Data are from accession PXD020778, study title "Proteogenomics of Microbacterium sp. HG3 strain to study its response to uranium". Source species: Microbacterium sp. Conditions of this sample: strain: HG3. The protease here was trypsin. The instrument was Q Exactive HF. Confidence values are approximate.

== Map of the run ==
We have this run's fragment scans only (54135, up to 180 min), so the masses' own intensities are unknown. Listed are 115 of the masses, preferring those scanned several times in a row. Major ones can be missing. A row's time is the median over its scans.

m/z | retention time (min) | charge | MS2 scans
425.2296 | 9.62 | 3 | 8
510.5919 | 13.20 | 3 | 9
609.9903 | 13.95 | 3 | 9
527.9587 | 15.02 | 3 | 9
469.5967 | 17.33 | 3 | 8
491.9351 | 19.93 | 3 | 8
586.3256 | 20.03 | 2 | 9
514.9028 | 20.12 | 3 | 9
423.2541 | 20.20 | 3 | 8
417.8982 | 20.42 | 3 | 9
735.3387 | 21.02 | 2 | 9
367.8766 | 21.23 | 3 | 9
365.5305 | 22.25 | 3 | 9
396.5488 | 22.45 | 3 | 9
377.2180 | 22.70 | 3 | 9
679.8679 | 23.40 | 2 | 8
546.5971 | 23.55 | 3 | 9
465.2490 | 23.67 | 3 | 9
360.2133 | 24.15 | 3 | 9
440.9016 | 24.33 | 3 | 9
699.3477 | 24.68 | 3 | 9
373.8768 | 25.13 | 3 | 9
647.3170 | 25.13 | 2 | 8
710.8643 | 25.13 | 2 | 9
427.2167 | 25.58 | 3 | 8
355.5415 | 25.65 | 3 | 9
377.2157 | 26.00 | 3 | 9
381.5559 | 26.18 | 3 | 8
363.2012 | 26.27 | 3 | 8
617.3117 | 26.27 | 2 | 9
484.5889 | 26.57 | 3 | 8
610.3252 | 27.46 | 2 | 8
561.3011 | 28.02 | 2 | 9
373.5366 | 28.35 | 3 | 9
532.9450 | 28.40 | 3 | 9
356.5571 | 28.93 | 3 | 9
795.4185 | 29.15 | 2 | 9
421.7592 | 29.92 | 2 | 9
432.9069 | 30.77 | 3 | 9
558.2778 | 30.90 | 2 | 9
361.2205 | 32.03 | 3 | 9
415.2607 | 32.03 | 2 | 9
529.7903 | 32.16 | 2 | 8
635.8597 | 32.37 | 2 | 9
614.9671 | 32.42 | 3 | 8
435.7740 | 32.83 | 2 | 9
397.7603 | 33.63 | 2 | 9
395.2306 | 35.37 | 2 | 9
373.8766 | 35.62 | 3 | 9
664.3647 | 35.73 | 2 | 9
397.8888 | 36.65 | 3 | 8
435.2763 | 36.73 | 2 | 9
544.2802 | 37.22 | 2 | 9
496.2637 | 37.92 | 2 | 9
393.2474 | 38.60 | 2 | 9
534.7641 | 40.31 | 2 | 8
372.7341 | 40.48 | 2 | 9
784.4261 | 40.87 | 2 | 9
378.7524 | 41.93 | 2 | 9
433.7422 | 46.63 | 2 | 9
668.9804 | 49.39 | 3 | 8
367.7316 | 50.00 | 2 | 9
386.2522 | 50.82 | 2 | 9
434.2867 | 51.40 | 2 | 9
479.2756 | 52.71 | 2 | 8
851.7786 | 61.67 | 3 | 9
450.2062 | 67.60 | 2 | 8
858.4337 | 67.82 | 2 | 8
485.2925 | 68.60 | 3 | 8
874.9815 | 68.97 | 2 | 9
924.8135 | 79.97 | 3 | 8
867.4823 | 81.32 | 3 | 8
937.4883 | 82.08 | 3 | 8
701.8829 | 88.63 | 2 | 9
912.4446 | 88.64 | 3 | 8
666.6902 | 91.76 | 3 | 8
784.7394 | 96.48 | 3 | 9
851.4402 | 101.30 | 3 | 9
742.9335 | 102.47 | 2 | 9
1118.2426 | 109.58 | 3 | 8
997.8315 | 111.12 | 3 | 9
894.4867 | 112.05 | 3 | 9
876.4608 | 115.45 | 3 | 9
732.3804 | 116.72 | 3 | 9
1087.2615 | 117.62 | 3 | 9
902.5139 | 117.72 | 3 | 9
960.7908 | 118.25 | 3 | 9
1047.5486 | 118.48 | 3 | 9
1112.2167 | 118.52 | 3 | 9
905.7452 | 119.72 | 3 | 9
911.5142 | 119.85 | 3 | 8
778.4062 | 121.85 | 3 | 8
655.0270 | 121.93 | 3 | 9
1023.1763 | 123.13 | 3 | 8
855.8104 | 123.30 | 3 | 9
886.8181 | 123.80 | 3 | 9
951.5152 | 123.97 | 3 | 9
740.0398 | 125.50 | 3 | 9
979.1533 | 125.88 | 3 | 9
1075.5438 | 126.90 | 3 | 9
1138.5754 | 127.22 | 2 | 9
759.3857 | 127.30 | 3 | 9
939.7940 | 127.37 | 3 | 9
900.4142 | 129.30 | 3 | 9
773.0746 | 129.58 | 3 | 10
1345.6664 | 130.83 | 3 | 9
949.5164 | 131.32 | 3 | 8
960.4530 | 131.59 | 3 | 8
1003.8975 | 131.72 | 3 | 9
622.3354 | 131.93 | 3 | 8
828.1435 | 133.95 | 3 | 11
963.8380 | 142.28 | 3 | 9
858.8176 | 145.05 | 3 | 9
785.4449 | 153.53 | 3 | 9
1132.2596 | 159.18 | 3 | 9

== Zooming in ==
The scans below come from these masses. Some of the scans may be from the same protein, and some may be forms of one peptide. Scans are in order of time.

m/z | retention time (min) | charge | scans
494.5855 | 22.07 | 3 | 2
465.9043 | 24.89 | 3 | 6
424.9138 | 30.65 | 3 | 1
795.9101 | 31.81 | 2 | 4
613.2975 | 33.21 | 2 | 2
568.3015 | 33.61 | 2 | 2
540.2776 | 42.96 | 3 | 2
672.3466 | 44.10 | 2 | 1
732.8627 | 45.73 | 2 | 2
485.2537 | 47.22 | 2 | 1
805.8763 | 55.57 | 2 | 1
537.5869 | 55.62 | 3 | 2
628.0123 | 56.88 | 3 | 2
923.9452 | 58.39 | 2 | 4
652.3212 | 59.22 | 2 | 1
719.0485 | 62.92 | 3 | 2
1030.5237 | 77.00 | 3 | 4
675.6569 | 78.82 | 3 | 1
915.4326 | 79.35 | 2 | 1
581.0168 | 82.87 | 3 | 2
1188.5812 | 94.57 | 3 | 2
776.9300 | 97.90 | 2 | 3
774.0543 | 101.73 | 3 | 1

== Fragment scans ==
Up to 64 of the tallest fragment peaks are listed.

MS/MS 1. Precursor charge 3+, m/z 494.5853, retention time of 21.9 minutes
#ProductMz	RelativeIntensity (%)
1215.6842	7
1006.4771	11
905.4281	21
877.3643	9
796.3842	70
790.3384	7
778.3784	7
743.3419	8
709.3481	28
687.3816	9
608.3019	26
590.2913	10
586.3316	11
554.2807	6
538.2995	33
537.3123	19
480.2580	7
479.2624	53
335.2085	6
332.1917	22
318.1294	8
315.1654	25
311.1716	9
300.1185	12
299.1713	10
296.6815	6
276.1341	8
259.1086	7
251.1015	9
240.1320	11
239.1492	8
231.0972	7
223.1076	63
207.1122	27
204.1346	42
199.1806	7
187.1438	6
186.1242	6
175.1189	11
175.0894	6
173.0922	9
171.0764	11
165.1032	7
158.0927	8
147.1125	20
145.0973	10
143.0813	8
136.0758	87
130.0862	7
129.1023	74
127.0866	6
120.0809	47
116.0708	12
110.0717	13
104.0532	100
Peptide: QKLNAMSTEFQGK
Probability: 0.99
From: Amidophosphoribosyltransferase (purF, A0A4Y4B4J9, Microbacterium maritypicum)
Matched peaks: {"104.05": "imm. M", "129.10": "y1-H2O", "796.38": "y7", "479.26": "y4", "120.08": "b2-H2O²⁺", "204.13": "y2", "538.30": "b5-NH3", "709.35": "y6", "608.30": "y5", "315.17": "y3-NH3", "332.19": "y3", "147.11": "y1", "537.31": "b5-H2O", "300.12": "internal STE-H2O", "240.13": "y4²⁺", "299.17": "internal LNA", "590.29": "y5-H2O", "276.13": "internal FQ", "318.13": "internal STE", "239.15": "b2-H2O", "231.10": "internal TE", "778.38": "y7-H2O", "130.09": "y1-NH3", "186.12": "y2-H2O"}

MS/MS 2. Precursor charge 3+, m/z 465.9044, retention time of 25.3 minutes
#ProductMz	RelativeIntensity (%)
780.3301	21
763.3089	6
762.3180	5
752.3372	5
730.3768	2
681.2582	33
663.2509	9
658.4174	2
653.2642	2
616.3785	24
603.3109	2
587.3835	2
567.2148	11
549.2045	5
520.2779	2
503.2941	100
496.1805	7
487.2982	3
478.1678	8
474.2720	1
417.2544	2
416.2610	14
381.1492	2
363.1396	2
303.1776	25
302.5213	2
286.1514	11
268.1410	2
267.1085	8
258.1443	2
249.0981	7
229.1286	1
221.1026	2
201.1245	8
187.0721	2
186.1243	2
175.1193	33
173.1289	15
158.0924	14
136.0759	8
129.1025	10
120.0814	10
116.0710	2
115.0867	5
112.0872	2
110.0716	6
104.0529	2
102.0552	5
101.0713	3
Peptide: EHNDANVISIGAR
Probability: 0.99
From: Ribose-5-phosphate isomerase (NMQ05_09360, A0ACD4B1J0, Microbacterium maritypicum)
Matched peaks: {"503.29": "y5", "681.26": "b6", "175.12": "y1", "303.18": "y3", "616.38": "y6", "780.33": "b7", "173.13": "internal IS-CO", "416.26": "y4", "158.09": "y1-NH3", "567.21": "b5", "286.15": "y3-NH3", "663.25": "b6-H2O", "201.12": "internal IS", "478.17": "b4-H2O", "267.11": "b2", "249.10": "b2-H2O", "496.18": "b4", "110.07": "imm. H", "763.31": "b7-NH3", "102.06": "a1", "762.32": "b7-H2O", "549.20": "b5-H2O", "752.34": "a7", "112.09": "imm. R-NH3", "653.26": "a6", "363.14": "b3-H2O", "187.07": "internal DA", "381.15": "b3", "258.14": "internal SIG", "229.13": "y2-NH3"}

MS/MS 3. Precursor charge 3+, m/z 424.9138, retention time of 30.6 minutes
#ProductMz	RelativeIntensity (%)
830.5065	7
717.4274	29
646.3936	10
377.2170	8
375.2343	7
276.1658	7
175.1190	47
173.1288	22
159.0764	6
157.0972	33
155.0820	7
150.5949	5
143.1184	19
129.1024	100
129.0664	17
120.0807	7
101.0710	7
Peptide: GVAGASIAEITKR
Probability: 0.90
Matched peaks: {"129.10": "a2", "175.12": "y1", "157.10": "b2", "717.43": "y6", "129.07": "internal AG", "646.39": "y5", "830.51": "y7", "101.07": "internal AG-CO", "159.08": "internal AS"}

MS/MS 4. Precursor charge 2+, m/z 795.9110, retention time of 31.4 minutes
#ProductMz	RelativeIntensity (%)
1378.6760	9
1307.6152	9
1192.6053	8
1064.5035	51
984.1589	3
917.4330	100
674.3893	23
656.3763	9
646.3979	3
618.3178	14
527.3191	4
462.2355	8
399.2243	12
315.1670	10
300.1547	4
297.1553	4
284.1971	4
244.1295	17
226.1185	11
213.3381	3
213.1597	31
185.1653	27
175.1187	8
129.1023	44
Peptide: VLADKFPSDTNVQ[+0.9840]R
Probability: 0.55
Runners-up: VLADKFPSDTN[+0.9840]VQR, probability 0.40
Matched peaks, taking the likeliest candidate: {"917.43": "y8", "1064.50": "y9", "213.16": "b2", "185.17": "a2", "674.39": "b6", "244.13": "internal DK", "618.32": "y5", "399.22": "b4", "315.17": "internal ADK", "1378.68": "y12", "1307.62": "y11", "656.38": "b6-H2O", "175.12": "y1", "1192.61": "y10", "462.24": "internal ADKF", "300.15": "internal LAD", "284.20": "b3", "527.32": "b5"}

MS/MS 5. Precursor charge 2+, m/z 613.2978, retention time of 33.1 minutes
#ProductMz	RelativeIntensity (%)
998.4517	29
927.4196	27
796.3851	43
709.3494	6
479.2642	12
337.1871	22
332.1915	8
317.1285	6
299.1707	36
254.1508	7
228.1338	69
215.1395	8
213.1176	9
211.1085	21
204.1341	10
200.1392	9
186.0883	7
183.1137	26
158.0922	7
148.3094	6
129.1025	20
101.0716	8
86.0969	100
Relative to scan 1, this peptide measures about 256.15 Da lighter. Recurring here: scan 1's y2, y3, y4, y6 and y7.
Peptide: LNAMSTEFQGK
Probability: 0.99
From: Amidophosphoribosyltransferase (purF, A0A4Y4B4J9, Microbacterium maritypicum)
Matched peaks: {"86.10": "imm. L/I", "228.13": "b2", "796.39": "y7", "299.17": "b3", "998.45": "y9", "927.42": "y8", "211.11": "b2-NH3", "129.10": "y1-H2O", "479.26": "y4", "204.13": "y2", "200.14": "a2", "332.19": "y3", "101.07": "imm. Q", "158.09": "internal NA-CO", "186.09": "internal NA", "709.35": "y6", "317.13": "internal NAM"}

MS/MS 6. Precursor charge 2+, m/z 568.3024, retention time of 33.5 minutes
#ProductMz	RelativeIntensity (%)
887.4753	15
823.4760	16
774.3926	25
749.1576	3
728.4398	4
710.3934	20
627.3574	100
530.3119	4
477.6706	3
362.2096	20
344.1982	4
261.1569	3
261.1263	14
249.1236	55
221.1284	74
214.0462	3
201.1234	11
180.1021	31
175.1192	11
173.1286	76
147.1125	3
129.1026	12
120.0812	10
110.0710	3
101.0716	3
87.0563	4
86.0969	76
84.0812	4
Peptide: TFIM[+15.9949]PGQAVR
Probability: 0.99
From: Amidophosphoribosyltransferase (purF, A0A4Y4B4J9, Microbacterium maritypicum)
Matched peaks: {"627.36": "y6", "86.10": "imm. L/I", "221.13": "a2", "249.12": "b2", "774.39": "y7", "710.39": "y7-CH4SO", "362.21": "b3", "823.48": "y8-CH4SO", "887.48": "y8", "261.13": "internal IM[+15.9949]", "175.12": "y1", "120.08": "imm. F", "344.20": "b3-H2O", "101.07": "imm. Q"}

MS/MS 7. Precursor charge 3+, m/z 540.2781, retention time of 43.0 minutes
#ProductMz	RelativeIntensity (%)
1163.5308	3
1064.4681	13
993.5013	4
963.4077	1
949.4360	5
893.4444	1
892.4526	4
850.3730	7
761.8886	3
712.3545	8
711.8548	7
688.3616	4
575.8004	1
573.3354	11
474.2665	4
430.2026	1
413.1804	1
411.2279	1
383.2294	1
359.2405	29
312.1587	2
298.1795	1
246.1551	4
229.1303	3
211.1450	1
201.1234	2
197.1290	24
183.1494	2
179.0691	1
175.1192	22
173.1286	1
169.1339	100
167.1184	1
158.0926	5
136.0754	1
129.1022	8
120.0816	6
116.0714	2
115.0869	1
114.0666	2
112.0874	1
Peptide: PVTGDRTGFDVDIAR
Probability: 0.99
From: Glutamate ABC transporter substrate-binding protein (NMQ05_06635, A0ACD4BA15, Microbacterium maritypicum)
Matched peaks: {"169.13": "a2", "359.24": "y3", "197.13": "b2", "175.12": "y1", "573.34": "y5", "712.35": "y13²⁺ 13C", "711.85": "y13²⁺", "120.08": "imm. F", "158.09": "y1-NH3", "474.27": "y4", "892.45": "y8", "246.16": "y2", "688.36": "y6", "993.50": "y9", "229.13": "y2-NH3", "201.12": "internal VT", "430.20": "internal TGDR", "112.09": "imm. R-NH3", "298.18": "b3", "173.13": "internal VT-CO"}

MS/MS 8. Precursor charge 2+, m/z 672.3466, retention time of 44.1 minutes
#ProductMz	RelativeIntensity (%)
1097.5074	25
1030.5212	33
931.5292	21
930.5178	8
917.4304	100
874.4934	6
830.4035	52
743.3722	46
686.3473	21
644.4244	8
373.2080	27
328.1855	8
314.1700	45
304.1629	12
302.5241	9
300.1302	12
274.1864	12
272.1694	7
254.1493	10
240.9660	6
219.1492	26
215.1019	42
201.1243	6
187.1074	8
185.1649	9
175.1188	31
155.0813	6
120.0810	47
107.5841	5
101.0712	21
Peptide: VDVLSSGPADEVR
Probability: 0.99
Matched peaks: {"917.43": "y9", "830.40": "y8", "743.37": "y7", "314.17": "b3", "215.10": "b2", "1030.52": "y10", "175.12": "y1", "686.35": "y6", "274.19": "y2", "187.11": "a2", "328.19": "internal DVL", "201.12": "internal LS", "155.08": "internal GP"}

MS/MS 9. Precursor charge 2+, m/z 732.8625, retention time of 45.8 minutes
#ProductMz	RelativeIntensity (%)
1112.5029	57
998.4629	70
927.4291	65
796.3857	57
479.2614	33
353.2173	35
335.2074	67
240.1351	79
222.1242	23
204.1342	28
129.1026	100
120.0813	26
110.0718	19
Against scan 1, the neutral mass is about 17.02 Da lighter. The peaks in common include scan 1's y2, y4 and y7.
Peptide: [-17.0265]-QKLNAMSTEFQGK
Probability: 0.99
From: Amidophosphoribosyltransferase (purF, A0A4Y4B4J9, Microbacterium maritypicum)
Matched peaks: {"129.10": "y1-H2O", "240.14": "b2", "998.46": "y9", "335.21": "b3-H2O", "927.43": "y8", "796.39": "y7", "1112.50": "y10", "353.22": "b3", "479.26": "y4", "204.13": "y2", "120.08": "imm. F", "222.12": "b2-H2O"}

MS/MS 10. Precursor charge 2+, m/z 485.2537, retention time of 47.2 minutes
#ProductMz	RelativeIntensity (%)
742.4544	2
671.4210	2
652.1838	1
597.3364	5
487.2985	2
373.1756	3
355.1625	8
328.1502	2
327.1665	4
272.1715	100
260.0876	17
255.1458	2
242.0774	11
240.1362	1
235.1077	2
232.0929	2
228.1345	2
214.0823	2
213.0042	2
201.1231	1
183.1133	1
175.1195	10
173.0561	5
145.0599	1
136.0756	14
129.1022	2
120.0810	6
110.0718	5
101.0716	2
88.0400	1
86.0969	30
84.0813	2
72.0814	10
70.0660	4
Peptide: DGSLLPDPR
Probability: 0.99
From: Ribose-5-phosphate isomerase (NMQ05_09360, A0ACD4B1J0, Microbacterium maritypicum)
Matched peaks: {"272.17": "y2", "86.10": "imm. L/I", "260.09": "b3", "242.08": "b3-H2O", "175.12": "y1", "355.16": "b4-H2O", "173.06": "b2", "597.34": "y5", "70.07": "imm. P", "373.18": "b4", "232.09": "a3", "255.15": "y2-NH3", "183.11": "internal SL-H2O", "201.12": "internal SL", "145.06": "a2", "88.04": "a1"}

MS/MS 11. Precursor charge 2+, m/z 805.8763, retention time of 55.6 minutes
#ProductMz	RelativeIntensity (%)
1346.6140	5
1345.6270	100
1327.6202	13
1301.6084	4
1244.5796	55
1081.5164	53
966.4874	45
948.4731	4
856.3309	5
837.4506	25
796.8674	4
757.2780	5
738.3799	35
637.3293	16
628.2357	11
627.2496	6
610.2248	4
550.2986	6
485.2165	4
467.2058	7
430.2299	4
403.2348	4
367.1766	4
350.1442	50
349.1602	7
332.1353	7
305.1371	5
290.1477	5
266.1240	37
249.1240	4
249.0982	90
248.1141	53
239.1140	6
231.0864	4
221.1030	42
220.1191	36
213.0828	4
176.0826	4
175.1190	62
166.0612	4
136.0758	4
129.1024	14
Peptide: QHTYDEVTSFIDR
Probability: 0.99
From: Ribose-5-phosphate isomerase (NMQ05_09360, A0ACD4B1J0, Microbacterium maritypicum)
Matched peaks: {"1345.63": "y11", "249.10": "b2-NH3", "175.12": "y1", "1244.58": "y10", "248.11": "b2-H2O", "1081.52": "y9", "350.14": "b3-NH3", "966.49": "y8", "221.10": "internal HT-H2O", "266.12": "b2", "738.38": "y6", "837.45": "y7", "637.33": "y5", "1327.62": "y11-H2O", "628.24": "b5-NH3", "349.16": "b3-H2O", "239.11": "internal HT", "550.30": "y4", "627.25": "b5-H2O", "290.15": "y2", "757.28": "b6-NH3", "136.08": "imm. Y", "403.23": "y3", "796.87": "p-H2O²⁺", "367.18": "b3", "948.47": "y8-H2O"}

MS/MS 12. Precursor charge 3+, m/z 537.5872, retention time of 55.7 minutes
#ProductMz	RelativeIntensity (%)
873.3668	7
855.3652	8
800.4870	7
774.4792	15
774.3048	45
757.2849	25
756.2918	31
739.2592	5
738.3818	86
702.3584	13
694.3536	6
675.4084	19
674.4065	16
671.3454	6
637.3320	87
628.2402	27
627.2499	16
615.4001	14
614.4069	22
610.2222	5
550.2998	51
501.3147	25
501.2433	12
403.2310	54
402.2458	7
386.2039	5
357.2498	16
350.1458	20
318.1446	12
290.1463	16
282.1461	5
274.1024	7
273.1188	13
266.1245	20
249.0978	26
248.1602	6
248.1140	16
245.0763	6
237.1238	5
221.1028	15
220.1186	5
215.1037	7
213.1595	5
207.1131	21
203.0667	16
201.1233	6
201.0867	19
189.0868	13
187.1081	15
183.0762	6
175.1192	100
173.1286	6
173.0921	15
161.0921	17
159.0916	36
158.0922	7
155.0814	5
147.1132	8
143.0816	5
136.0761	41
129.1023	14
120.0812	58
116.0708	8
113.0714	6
The same neutral mass as scan 11, in a different charge state and at about the same time. The peaks in common include scan 11's b2, y1, y2, y3, y4, y5 and y6.
Peptide: QHTYDEVTSFIDR
Probability: 0.99
From: Ribose-5-phosphate isomerase (NMQ05_09360, A0ACD4B1J0, Microbacterium maritypicum)
Matched peaks: {"175.12": "y1", "637.33": "y5", "738.38": "y6", "120.08": "imm. F", "403.23": "y3", "550.30": "y4", "774.30": "b6", "136.08": "imm. Y", "756.29": "b6-H2O", "628.24": "b5-NH3", "249.10": "b2-NH3", "757.28": "b6-NH3", "350.15": "b3-NH3", "266.12": "b2", "161.09": "internal TS-CO", "248.11": "b2-H2O", "627.25": "b5-H2O", "290.15": "y2", "189.09": "internal TS", "273.12": "y2-NH3", "855.37": "b7-H2O", "873.37": "b7", "158.09": "y1-NH3", "173.13": "internal VT-CO", "245.08": "internal DE", "201.12": "internal VT", "386.20": "y3-NH3"}

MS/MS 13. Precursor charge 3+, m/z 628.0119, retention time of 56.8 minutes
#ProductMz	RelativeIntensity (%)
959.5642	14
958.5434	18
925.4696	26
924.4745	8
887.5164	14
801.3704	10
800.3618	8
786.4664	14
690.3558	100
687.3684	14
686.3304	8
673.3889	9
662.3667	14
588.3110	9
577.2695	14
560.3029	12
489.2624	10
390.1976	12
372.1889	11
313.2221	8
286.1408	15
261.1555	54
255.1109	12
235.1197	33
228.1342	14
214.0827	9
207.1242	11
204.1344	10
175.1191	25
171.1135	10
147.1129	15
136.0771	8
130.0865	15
Peptide: DRFASIPHATLIAVEGGK
Probability: 0.99
Matched peaks: {"690.36": "b6", "261.16": "y3", "235.12": "internal PH", "958.54": "y10", "147.11": "y1", "286.14": "internal VEG", "130.09": "y1-NH3", "786.47": "y8", "577.27": "b5", "887.52": "y9", "560.30": "y6", "255.11": "b2-NH3", "390.20": "y4", "207.12": "internal PH-CO", "372.19": "y4-H2O", "171.11": "internal AV", "204.13": "y2", "489.26": "y5", "673.39": "y7", "924.47": "b8"}

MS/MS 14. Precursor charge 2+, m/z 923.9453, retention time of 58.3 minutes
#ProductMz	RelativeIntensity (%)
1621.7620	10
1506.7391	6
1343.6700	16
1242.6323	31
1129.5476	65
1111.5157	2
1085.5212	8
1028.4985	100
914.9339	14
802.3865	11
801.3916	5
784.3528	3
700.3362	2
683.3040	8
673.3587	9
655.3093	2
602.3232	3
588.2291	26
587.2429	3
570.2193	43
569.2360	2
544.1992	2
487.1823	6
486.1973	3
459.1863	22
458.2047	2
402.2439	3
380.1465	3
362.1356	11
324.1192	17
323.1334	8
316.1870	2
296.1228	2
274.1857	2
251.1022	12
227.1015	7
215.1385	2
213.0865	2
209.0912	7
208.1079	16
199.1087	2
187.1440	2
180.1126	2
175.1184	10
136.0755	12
Peptide: QPDYTITPEEAAEQVR
Probability: 0.99
From: Histidinol-phosphate transaminase (NMQ05_06555, A0ACD4B9I5, Microbacterium maritypicum)
Matched peaks: {"1028.50": "y9", "1129.55": "y10", "1242.63": "y11", "588.23": "b5-NH3", "324.12": "b3-NH3", "1343.67": "y12", "208.11": "b2-H2O", "914.93": "p-H2O²⁺", "136.08": "imm. Y", "802.39": "y14-H2O²⁺", "362.14": "internal DYT-H2O", "175.12": "y1", "1621.76": "y14", "673.36": "y6", "323.13": "b3-H2O", "209.09": "b2-NH3", "227.10": "internal PE", "487.18": "b4-NH3", "1506.74": "y13", "486.20": "b4-H2O", "380.15": "internal DYT", "587.24": "b5-H2O", "602.32": "y5", "402.24": "y3", "199.11": "internal TP", "187.14": "internal TI-CO", "700.34": "b6-H2O", "316.19": "internal TIT", "215.14": "internal TI", "213.09": "internal PD", "274.19": "y2"}

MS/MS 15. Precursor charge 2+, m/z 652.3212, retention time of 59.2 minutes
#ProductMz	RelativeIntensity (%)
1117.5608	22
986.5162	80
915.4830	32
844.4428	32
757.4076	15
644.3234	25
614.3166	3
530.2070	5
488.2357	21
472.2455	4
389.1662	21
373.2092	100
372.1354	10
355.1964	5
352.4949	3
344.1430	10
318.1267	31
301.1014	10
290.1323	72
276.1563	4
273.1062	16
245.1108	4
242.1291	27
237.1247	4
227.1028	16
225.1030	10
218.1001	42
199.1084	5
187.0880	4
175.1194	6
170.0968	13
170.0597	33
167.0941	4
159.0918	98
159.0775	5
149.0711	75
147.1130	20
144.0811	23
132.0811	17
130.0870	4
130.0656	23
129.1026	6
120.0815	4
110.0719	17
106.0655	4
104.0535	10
Peptide: WMAASLGVDPEK
Probability: 0.99
From: Glutamate ABC transporter substrate-binding protein (NMQ05_06635, A0ACD4BA15, Microbacterium maritypicum)
Matched peaks: {"373.21": "y3", "159.09": "imm. W", "986.52": "y10", "290.13": "a2", "915.48": "y9", "844.44": "y8", "318.13": "b2", "644.32": "y6", "1117.56": "y11", "488.24": "y4", "389.17": "b3", "147.11": "y1", "227.10": "internal PE", "757.41": "y7", "104.05": "imm. M", "129.10": "y1-H2O", "355.20": "y3-H2O", "199.11": "internal PE-CO", "159.08": "internal AS", "276.16": "y2", "130.09": "y1-NH3"}

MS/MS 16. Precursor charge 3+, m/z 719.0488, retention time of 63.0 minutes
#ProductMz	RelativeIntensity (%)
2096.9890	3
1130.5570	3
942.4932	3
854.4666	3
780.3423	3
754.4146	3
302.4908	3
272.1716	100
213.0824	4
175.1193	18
Peptide: RIGQIADFERDGSLLPDPR
Probability: 0.60
From: Ribose-5-phosphate isomerase (NMQ05_09360, A0ACD4B1J0, Microbacterium maritypicum), if the peptide is right
Matched peaks: {"272.17": "y2", "175.12": "y1", "754.41": "b7", "942.49": "b17²⁺", "854.47": "y8"}

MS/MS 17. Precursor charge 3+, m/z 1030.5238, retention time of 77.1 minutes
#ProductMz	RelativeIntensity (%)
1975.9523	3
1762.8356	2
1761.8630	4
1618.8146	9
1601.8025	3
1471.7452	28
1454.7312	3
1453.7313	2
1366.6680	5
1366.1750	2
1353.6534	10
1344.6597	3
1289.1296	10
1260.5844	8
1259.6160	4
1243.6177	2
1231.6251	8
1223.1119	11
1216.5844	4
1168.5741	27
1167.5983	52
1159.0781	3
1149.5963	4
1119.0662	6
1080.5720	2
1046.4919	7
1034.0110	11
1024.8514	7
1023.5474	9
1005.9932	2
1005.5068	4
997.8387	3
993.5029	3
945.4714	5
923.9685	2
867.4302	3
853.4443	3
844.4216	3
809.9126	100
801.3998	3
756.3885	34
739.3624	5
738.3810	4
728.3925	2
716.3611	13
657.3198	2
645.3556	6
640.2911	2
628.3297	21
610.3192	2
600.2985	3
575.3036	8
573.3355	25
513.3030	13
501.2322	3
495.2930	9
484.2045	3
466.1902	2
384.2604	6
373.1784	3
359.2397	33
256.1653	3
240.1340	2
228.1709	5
Against scan 7, this peptide measures about 1470.74 Da heavier. The peaks in common include that scan's y3, y5 and y9.
Peptide: VGVKEDQPGLGYLDPVTGDRTGFDVDIAR
Probability: 0.99
From: Glutamate ABC transporter substrate-binding protein (NMQ05_06635, A0ACD4BA15, Microbacterium maritypicum)
Matched peaks: {"809.91": "y15²⁺", "1167.60": "y22²⁺", "756.39": "b7", "359.24": "y3", "1471.75": "b14", "573.34": "y5", "628.33": "b6", "513.30": "b5", "1223.11": "y23-NH3²⁺", "1034.01": "y19²⁺", "1353.65": "y25²⁺", "1289.13": "y24²⁺", "1618.81": "y15", "1023.55": "b10", "495.29": "b5-H2O", "575.30": "y10²⁺", "1231.63": "y23²⁺", "1024.85": "p-NH3³⁺", "1119.07": "y21²⁺", "384.26": "b4", "945.47": "y26³⁺", "228.17": "a3", "739.36": "b7-NH3", "1366.67": "b26²⁺ 13C", "1149.60": "y10", "1005.51": "y18²⁺", "738.38": "b7-H2O", "867.43": "y16²⁺", "501.23": "internal KEDQ", "1159.08": "y22-NH3²⁺", "993.50": "y9", "801.40": "y15-NH3²⁺", "256.17": "b3", "1601.80": "y15-NH3", "1454.73": "b14-NH3", "853.44": "b8", "1344.66": "y25-H2O²⁺", "1453.73": "b14-H2O", "1366.18": "b26²⁺", "610.32": "b6-H2O", "1080.57": "b11", "728.39": "a7", "923.97": "y17²⁺"}

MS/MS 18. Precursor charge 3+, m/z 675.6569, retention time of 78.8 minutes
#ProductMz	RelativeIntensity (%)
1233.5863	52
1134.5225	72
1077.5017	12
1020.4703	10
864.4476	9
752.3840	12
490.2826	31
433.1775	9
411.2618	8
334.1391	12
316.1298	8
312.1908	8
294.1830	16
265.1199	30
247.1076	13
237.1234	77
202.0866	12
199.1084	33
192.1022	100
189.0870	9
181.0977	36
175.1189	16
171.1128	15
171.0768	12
Peptide: YTSEPTIVGGHMFDLMAR
Probability: 0.90
Matched peaks: {"237.12": "a2", "1134.52": "y10", "1233.59": "y11", "181.10": "internal PT-H2O", "199.11": "internal PT", "490.28": "y4", "265.12": "b2", "175.12": "y1", "294.18": "internal PTI-H2O", "171.11": "internal PT-CO", "247.11": "b2-H2O", "752.38": "y6", "334.14": "b3-H2O", "1077.50": "y9", "171.08": "internal TS-H2O", "1020.47": "y8", "189.09": "internal TS", "411.26": "internal PTIV", "312.19": "internal PTI"}

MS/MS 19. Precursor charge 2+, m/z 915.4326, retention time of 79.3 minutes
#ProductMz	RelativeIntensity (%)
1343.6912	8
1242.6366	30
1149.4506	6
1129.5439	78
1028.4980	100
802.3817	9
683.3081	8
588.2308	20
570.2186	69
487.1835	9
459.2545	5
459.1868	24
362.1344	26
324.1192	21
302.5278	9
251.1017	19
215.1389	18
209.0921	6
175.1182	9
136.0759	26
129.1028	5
Compared with scan 14, this peptide measures about 17.03 Da lighter. The peaks in common include scan 14's y1, y9, y10, y11 and y12.
Peptide: [-17.0265]-QPDYTITPEEAAEQVR
Probability: 0.90
From: Histidinol-phosphate transaminase (NMQ05_06555, A0ACD4B9I5, Microbacterium maritypicum)
Matched peaks: {"1028.50": "y9", "1129.54": "y10", "570.22": "b5-H2O", "1242.64": "y11", "136.08": "imm. Y", "459.19": "a4", "324.12": "b3", "588.23": "b5", "215.14": "internal TI", "802.38": "y14-H2O²⁺", "175.12": "y1", "487.18": "b4", "683.31": "b6-H2O", "1343.69": "y12", "209.09": "b2"}

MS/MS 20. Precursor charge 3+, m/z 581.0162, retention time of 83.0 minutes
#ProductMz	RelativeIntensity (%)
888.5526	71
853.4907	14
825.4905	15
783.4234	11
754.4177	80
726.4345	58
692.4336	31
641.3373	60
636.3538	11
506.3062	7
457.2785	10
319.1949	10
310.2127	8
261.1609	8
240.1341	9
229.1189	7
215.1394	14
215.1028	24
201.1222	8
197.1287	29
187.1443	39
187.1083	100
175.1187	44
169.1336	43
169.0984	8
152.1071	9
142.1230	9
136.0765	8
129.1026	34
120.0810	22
Peptide: LREAGNLVPVLFLTAK
Probability: 0.90
Matched peaks: {"754.42": "b7", "888.55": "y8", "641.34": "b6", "129.10": "y1-H2O", "692.43": "y6", "120.08": "imm. F", "825.49": "a8", "853.49": "b8", "457.28": "internal PVLF", "319.19": "y3", "310.21": "internal LVP", "201.12": "y2-NH3"}

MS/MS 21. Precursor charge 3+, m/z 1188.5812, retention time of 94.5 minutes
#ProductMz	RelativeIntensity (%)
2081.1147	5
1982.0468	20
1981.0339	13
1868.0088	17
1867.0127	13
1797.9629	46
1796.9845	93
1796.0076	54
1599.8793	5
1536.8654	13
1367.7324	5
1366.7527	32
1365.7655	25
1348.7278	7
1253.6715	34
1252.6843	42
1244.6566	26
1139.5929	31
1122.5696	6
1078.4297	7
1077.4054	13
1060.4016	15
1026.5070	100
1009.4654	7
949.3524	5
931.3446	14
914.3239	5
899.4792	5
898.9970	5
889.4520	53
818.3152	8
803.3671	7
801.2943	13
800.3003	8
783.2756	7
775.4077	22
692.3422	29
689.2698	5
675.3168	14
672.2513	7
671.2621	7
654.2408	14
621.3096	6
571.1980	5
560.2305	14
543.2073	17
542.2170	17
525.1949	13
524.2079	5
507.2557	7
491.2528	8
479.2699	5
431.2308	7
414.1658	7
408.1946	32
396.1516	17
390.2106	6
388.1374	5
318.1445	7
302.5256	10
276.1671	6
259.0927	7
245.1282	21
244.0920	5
Peptide: GTASNEEEMQPFYVNAPYGIILIHNGNLTNTR
Probability: 0.99
From: Amidophosphoribosyltransferase (purF, A0A4Y4B4J9, Microbacterium maritypicum)
Matched peaks: {"1026.51": "y9", "1796.01": "y16", "889.45": "y8", "1252.68": "y11", "408.19": "internal PFY", "1139.59": "y10", "692.34": "internal PFYVNA", "1365.77": "y12", "775.41": "y7", "245.13": "internal PF", "1982.05": "y18 13C", "1868.01": "y17 13C", "542.22": "b6-H2O", "543.21": "b6-NH3", "1060.40": "b10-NH3", "931.34": "b9-H2O", "560.23": "b6", "1077.41": "b10", "1981.03": "y18", "1867.01": "y17", "801.29": "b8-NH3", "491.25": "y4", "818.32": "b8", "800.30": "b8-H2O", "1009.47": "y9-NH3", "259.09": "internal EE", "431.23": "internal PYGI", "672.25": "b7-NH3", "414.17": "b5-NH3", "671.26": "b7-H2O", "1348.73": "y12-NH3", "318.14": "internal PYG", "1122.57": "y10-NH3", "390.21": "y3", "276.17": "y2", "244.09": "internal NE", "689.27": "b7", "949.35": "b9", "388.14": "internal EEE"}

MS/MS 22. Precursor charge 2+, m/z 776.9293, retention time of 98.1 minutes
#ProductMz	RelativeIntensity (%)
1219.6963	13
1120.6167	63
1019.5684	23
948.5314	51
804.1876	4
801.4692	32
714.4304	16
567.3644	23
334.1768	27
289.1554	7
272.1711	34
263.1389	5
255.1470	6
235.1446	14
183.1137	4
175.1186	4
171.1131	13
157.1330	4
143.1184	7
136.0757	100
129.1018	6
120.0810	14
Peptide: GIYVTAFSFPVVPR
Probability: 0.99
Matched peaks: {"136.08": "imm. Y", "1120.62": "y10", "948.53": "y8", "272.17": "y2", "801.47": "y7", "334.18": "b3", "1019.57": "y9", "567.36": "y5", "714.43": "y6", "120.08": "imm. F", "235.14": "internal YV-CO", "1219.70": "y11", "171.11": "b2", "143.12": "a2", "255.15": "y2-NH3", "263.14": "internal YV", "175.12": "y1"}

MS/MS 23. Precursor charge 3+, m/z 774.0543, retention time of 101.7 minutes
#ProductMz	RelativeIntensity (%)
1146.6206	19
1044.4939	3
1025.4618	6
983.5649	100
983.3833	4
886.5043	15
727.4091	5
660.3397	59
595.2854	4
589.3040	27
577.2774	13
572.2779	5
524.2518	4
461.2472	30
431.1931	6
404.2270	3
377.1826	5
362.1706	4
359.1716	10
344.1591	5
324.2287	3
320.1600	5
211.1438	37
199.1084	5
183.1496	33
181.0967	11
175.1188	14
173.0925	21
Peptide: TAFGFAPTYSMYPLIAQGTGAR
Probability: 0.99
From: Histidinol-phosphate transaminase (NMQ05_06555, A0ACD4B9I5, Microbacterium maritypicum)
Matched peaks: {"983.56": "y10", "660.34": "y7", "211.14": "internal PL", "183.15": "internal PL-CO", "461.25": "y5", "589.30": "y6", "173.09": "b2", "1146.62": "y11", "886.50": "y9", "175.12": "y1", "577.28": "b6-H2O", "181.10": "internal PT-H2O", "359.17": "b4-H2O", "1025.46": "b10-H2O", "344.16": "internal QGTG", "199.11": "internal PT", "377.18": "b4", "572.28": "y6-NH3", "320.16": "b3", "595.29": "b6", "362.17": "internal PTY", "524.25": "b5", "404.23": "y4", "324.23": "internal PLI"}

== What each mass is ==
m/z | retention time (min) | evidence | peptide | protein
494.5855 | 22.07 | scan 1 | QKLNAMSTEFQGK | purF
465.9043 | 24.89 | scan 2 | EHNDANVISIGAR | Ribose-5-phosphate isomerase (A0ACD4B1J0)
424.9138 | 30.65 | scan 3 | GVAGASIAEITKR | -
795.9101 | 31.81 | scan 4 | VLADKFPSDTNVQ[+0.9840]R (site uncertain) | -
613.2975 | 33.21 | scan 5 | LNAMSTEFQGK | purF
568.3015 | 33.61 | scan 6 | TFIM[+15.9949]PGQAVR | purF
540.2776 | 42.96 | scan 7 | PVTGDRTGFDVDIAR | Glutamate ABC transporter substrate-binding protein (A0ACD4BA15)
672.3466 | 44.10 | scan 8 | VDVLSSGPADEVR | -
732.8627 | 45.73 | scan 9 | [-17.0265]-QKLNAMSTEFQGK | purF
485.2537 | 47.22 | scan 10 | DGSLLPDPR | Ribose-5-phosphate isomerase (A0ACD4B1J0)
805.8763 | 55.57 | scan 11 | QHTYDEVTSFIDR | Ribose-5-phosphate isomerase (A0ACD4B1J0)
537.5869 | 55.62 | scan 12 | QHTYDEVTSFIDR | Ribose-5-phosphate isomerase (A0ACD4B1J0)
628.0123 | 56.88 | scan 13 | DRFASIPHATLIAVEGGK | -
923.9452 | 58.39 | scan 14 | QPDYTITPEEAAEQVR | Histidinol-phosphate transaminase (A0ACD4B9I5)
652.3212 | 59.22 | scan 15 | WMAASLGVDPEK | Glutamate ABC transporter substrate-binding protein (A0ACD4BA15)
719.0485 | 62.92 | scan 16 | RIGQIADFERDGSLLPDPR (uncertain) | Ribose-5-phosphate isomerase (A0ACD4B1J0), if the peptide is right
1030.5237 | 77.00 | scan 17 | VGVKEDQPGLGYLDPVTGDRTGFDVDIAR | Glutamate ABC transporter substrate-binding protein (A0ACD4BA15)
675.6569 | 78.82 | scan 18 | YTSEPTIVGGHMFDLMAR | -
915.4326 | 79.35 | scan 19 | [-17.0265]-QPDYTITPEEAAEQVR | Histidinol-phosphate transaminase (A0ACD4B9I5)
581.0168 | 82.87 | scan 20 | LREAGNLVPVLFLTAK | -
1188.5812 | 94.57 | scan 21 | GTASNEEEMQPFYVNAPYGIILIHNGNLTNTR | purF
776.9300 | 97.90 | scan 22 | GIYVTAFSFPVVPR | -
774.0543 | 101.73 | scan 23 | TAFGFAPTYSMYPLIAQGTGAR | Histidinol-phosphate transaminase (A0ACD4B9I5)

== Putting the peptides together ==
- Scans 1, 5, 6, 9 and 21: 4 peptides of Amidophosphoribosyltransferase (purF, A0A4Y4B4J9, Microbacterium maritypicum). These scans cover residues 79-110, 340-349 and 355-367 of its 490 residues.
- Scans 2, 10, 11 and 12: 3 peptides of Ribose-5-phosphate isomerase (NMQ05_09360, A0ACD4B1J0, Microbacterium maritypicum). These scans cover residues 102-127 and 152-160 of its 161 residues. Scan 16 may belong here too.
- Scans 7, 15 and 17: 3 peptides of Glutamate ABC transporter substrate-binding protein (NMQ05_06635, A0ACD4BA15, Microbacterium maritypicum). These scans cover residues 73-113 of its 305 residues.
- Scans 14, 19 and 23: 2 peptides of Histidinol-phosphate transaminase (NMQ05_06555, A0ACD4B9I5, Microbacterium maritypicum). These scans cover residues 110-131 and 138-153 of its 361 residues.